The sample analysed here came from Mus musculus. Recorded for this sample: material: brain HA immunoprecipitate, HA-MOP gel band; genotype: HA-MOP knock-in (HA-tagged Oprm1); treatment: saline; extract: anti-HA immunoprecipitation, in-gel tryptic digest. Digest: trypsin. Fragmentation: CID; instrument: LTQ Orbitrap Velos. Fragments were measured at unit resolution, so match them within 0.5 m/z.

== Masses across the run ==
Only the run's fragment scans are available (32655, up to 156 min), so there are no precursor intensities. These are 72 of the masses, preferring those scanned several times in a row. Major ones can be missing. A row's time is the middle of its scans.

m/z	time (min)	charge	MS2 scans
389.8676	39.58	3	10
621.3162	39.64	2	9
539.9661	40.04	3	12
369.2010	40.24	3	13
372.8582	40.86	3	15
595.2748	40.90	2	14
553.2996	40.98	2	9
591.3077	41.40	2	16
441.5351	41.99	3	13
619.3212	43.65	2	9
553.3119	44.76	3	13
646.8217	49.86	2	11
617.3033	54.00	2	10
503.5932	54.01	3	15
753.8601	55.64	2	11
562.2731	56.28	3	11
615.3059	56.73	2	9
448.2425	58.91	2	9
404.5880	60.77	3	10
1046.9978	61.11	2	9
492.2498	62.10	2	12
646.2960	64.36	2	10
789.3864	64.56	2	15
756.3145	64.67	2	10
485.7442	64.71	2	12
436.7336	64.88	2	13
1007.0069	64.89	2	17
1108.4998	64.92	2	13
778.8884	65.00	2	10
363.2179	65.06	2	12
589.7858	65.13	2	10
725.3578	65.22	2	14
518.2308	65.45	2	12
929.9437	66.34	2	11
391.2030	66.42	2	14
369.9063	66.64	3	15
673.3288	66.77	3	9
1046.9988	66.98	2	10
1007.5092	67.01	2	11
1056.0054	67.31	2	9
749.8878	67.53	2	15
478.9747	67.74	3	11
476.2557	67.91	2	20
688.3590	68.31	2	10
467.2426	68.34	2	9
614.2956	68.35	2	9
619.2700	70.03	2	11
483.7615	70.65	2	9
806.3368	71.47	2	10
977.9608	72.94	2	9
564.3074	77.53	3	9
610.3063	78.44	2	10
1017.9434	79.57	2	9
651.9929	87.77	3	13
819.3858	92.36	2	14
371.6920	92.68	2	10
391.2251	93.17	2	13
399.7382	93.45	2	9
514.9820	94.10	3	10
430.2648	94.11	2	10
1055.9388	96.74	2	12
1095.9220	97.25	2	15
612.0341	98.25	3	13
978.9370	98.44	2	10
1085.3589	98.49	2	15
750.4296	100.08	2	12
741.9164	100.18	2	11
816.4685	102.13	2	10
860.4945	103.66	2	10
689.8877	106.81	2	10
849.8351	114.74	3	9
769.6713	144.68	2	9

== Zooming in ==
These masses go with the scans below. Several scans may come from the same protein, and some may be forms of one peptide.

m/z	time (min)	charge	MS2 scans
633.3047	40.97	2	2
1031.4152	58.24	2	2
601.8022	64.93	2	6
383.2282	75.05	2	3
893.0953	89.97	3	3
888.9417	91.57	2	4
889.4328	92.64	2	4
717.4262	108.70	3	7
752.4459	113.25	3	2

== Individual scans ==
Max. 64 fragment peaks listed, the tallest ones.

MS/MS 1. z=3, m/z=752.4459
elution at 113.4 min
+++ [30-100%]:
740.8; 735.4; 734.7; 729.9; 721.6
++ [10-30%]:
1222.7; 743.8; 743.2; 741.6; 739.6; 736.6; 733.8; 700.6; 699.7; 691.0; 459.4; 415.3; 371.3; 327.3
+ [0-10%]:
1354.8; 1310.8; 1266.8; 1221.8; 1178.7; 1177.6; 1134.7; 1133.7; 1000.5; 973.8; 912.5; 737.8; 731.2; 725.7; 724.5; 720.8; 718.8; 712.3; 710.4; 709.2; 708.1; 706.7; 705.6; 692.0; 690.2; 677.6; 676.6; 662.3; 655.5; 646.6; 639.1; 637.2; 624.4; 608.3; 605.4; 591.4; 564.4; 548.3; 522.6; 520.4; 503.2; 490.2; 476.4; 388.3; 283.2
Rank 1: none found

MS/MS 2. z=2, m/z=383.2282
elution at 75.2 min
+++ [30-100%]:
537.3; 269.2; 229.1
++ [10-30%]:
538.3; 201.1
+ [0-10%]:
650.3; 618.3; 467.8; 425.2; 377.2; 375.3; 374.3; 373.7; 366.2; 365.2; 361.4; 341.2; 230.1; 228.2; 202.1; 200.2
Rank 1: DIPVPKP
Estimated confidence: 0.90
Source protein: Alcohol dehydrogenase 1 (ADH1, P00330, Saccharomyces cerevisiae), a common contaminant
Assignments: 537.3: y5, 269.2: y5²⁺, 229.1: b2, 201.1: a2, 538.3: y5 iso1, 374.3: parent-H2O²⁺, 341.2: y3, 425.2: b4

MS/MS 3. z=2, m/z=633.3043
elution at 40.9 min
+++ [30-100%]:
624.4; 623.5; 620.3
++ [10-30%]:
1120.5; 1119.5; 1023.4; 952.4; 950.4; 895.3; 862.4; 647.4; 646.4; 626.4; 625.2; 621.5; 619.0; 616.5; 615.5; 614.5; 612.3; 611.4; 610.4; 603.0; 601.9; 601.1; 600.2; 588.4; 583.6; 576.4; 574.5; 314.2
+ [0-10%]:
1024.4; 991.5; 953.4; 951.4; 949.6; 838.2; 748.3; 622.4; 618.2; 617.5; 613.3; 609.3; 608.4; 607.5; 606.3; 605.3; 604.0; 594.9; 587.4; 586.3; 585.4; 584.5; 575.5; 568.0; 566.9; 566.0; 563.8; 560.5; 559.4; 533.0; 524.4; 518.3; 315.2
Rank 1: IEKFQSEEQQ
Estimated confidence: 0.99
Source protein: Beta-casein (CSN2, P02666, Bos taurus), a common contaminant
Assignments: 624.4: parent-H2O²⁺, 620.3: y5, 621.5: y5 iso1, 646.4: b5, 1119.5: b9, 895.3: y7, 862.4: b7, 1023.4: y8, 1120.5: b9 iso1, 647.4: b5 iso1, 560.5: b9²⁺, 991.5: b8, 518.3: b4, 533.0: y4, 748.3: y6, 1024.4: y8 iso1

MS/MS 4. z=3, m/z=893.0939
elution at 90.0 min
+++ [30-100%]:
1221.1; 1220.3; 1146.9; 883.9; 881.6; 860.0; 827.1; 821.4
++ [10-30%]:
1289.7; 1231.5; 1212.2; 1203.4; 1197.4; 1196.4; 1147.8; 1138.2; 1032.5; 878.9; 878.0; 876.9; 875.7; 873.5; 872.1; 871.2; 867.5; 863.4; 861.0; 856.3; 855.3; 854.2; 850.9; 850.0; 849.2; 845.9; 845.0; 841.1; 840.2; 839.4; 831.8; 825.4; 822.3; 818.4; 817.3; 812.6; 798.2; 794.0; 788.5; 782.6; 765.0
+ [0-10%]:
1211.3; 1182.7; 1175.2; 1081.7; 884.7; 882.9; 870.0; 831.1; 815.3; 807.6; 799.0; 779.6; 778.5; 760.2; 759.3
Rank 1: none found

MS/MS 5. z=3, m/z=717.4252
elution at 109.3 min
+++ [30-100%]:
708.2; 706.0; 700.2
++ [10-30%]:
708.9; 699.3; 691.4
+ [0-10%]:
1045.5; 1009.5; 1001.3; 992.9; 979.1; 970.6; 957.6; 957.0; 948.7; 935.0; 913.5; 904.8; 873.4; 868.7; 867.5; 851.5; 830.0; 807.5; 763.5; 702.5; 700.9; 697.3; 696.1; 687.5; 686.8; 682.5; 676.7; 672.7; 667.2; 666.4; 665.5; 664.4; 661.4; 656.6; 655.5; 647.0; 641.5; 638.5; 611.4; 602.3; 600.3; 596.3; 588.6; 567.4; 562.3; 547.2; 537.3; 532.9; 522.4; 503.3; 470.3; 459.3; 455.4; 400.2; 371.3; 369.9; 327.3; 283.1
Rank 1: unidentified

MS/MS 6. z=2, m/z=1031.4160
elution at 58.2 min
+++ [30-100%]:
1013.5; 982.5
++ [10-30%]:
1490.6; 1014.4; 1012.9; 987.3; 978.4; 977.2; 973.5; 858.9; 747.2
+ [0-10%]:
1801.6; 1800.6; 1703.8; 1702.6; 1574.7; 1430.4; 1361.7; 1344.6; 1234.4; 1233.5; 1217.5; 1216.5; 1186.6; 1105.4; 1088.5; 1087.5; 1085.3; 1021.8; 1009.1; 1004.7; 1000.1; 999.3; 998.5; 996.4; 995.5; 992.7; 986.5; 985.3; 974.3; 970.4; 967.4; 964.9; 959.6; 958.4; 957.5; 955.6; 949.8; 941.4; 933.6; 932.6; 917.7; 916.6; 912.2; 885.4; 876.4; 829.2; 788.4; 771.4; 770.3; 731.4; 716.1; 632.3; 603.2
Rank 1: FQS[Phospho]EEQQQTEDELQDK
Estimated confidence: 0.99
Source protein: Beta-casein (CSN2, P02666, Bos taurus), a common contaminant
Assignments: 982.5: parent-H3PO4²⁺, 977.2: y8, 978.4: y8 iso1, 747.2: y6, 1490.6: y12, 987.3: b8-H3PO4, 1088.5: b9-H3PO4 or y9-NH3, 731.4: b6-H3PO4, 1105.4: y9, 1233.5: y10, 1087.5: y9-H2O, 1216.5: y10-NH3, 876.4: y7, 1361.7: y11, 632.3: y5, 1800.6: b14, 1085.3: b8, 829.2: b6, 1801.6: b14 iso1, 1702.6: b14-H3PO4, 603.2: b5-H3PO4, 1344.6: y11-NH3, 1430.4: b11, 1703.8: b14-H3PO4 iso1, 1574.7: b13-H3PO4, 1234.4: y10 iso1

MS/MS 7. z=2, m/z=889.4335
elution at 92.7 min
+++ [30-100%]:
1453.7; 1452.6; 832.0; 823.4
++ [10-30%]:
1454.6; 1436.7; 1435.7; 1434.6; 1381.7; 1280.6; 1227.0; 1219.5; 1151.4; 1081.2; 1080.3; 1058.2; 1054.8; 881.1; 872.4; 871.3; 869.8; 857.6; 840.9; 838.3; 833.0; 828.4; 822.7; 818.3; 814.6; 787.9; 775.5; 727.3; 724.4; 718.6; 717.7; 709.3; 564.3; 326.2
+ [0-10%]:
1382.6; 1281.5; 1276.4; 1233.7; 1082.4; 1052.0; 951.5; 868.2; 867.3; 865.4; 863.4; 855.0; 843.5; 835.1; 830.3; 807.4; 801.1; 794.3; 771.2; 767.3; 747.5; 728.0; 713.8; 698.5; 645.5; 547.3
Rank 1: TN[Deamidated]HQLENLEAETAPLP
Estimated confidence: 0.55
Runners-up: TNHQ[Deamidated]LENLEAETAPLP, probability 0.30; TNHQLEN[Deamidated]LEAETAPLP, probability 0.10
Source protein: Mu-type opioid receptor (Oprm1, P42866)
Assignments, assuming the first: 832.0: b15²⁺, 1452.6: b13, 1453.7: b13 iso1, 1381.7: b12, 1435.7: b13-NH3, 775.5: b14²⁺, 1434.6: b13-H2O, 1436.7: b13-NH3 iso1, 326.2: y3 or a3, 838.3: b7, 724.4: b6, 1280.6: b11, 1080.3: b9, 1151.4: b10, 1382.6: b12 iso1, 1281.5: b11 iso1, 698.5: y7, 951.5: b8

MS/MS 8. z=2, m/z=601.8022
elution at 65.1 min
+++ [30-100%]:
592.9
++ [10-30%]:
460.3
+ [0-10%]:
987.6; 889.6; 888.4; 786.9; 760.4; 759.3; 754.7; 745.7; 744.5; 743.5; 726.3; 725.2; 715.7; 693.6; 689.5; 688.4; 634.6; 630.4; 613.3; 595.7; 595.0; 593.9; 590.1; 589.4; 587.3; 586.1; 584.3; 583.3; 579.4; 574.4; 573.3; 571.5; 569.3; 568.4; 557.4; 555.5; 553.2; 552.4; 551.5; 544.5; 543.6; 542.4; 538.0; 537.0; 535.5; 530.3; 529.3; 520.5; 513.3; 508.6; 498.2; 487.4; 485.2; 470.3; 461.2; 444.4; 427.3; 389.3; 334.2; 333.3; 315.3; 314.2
Rank 1: DAQEEWRLR
Estimated confidence: 0.45
Source protein: Leucine-rich repeat-containing protein 18 (Lrrc18, Q9CQ07), if the peptide is right
Assignments: 592.9: parent-H2O²⁺, 888.4: y6, 573.3: b5, 613.3: y4-NH3, 889.6: y6 iso1, 544.5: y8²⁺

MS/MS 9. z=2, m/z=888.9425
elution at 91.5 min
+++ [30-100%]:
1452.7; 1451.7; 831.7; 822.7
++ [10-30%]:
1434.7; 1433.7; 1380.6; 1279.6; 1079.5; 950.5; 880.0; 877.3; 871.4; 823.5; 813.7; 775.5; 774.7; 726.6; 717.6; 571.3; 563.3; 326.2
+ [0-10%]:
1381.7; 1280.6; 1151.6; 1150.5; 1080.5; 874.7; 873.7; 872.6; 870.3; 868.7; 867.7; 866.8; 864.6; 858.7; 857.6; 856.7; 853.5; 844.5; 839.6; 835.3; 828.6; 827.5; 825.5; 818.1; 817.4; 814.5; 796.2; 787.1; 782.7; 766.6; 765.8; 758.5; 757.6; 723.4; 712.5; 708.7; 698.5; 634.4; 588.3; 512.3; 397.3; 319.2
Rank 1: TNHQLENLEAETAPLP
Estimated confidence: 0.99
Source protein: Mu-type opioid receptor (Oprm1, P42866)
Assignments: 831.7: b15²⁺, 822.7: b15-H2O²⁺, 1451.7: b13, 1452.7: b13 iso1, 726.6: b13²⁺, 880.0: parent-H2O²⁺, 326.2: y3, 1433.7: b13-H2O, 1279.6: b11, 1079.5: b9, 1380.6: b12, 950.5: b8, 1150.5: b10, 1381.7: b12 iso1, 827.5: y8, 1280.6: b11 iso1, 1080.5: b9 iso1, 397.3: y4, 1151.6: b10 iso1, 723.4: b6, 698.5: y7

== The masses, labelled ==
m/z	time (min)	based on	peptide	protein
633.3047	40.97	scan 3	IEKFQSEEQQ	CSN2 of Bos taurus, a contaminant
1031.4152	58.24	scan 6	FQS[Phospho]EEQQQTEDELQDK	CSN2 of Bos taurus, a contaminant
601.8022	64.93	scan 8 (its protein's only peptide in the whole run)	DAQEEWRLR (only a guess)	Lrrc18, if the peptide is right (rests on one peptide)
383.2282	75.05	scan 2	DIPVPKP	ADH1 of Saccharomyces cerevisiae, a contaminant
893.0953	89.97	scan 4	not assigned	-
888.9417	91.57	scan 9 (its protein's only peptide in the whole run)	TNHQLENLEAETAPLP	Oprm1 (rests on one peptide)
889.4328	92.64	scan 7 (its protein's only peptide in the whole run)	TN[Deamidated]HQLENLEAETAPLP (site uncertain)	Oprm1 (rests on one peptide)
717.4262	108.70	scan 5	not assigned	-
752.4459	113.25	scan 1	not assigned	-

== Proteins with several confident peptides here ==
- Scans 3 and 6: 2 peptides of Beta-casein (CSN2, P02666, Bos taurus), a common contaminant. These scans cover residues 45-63 of its 224 residues.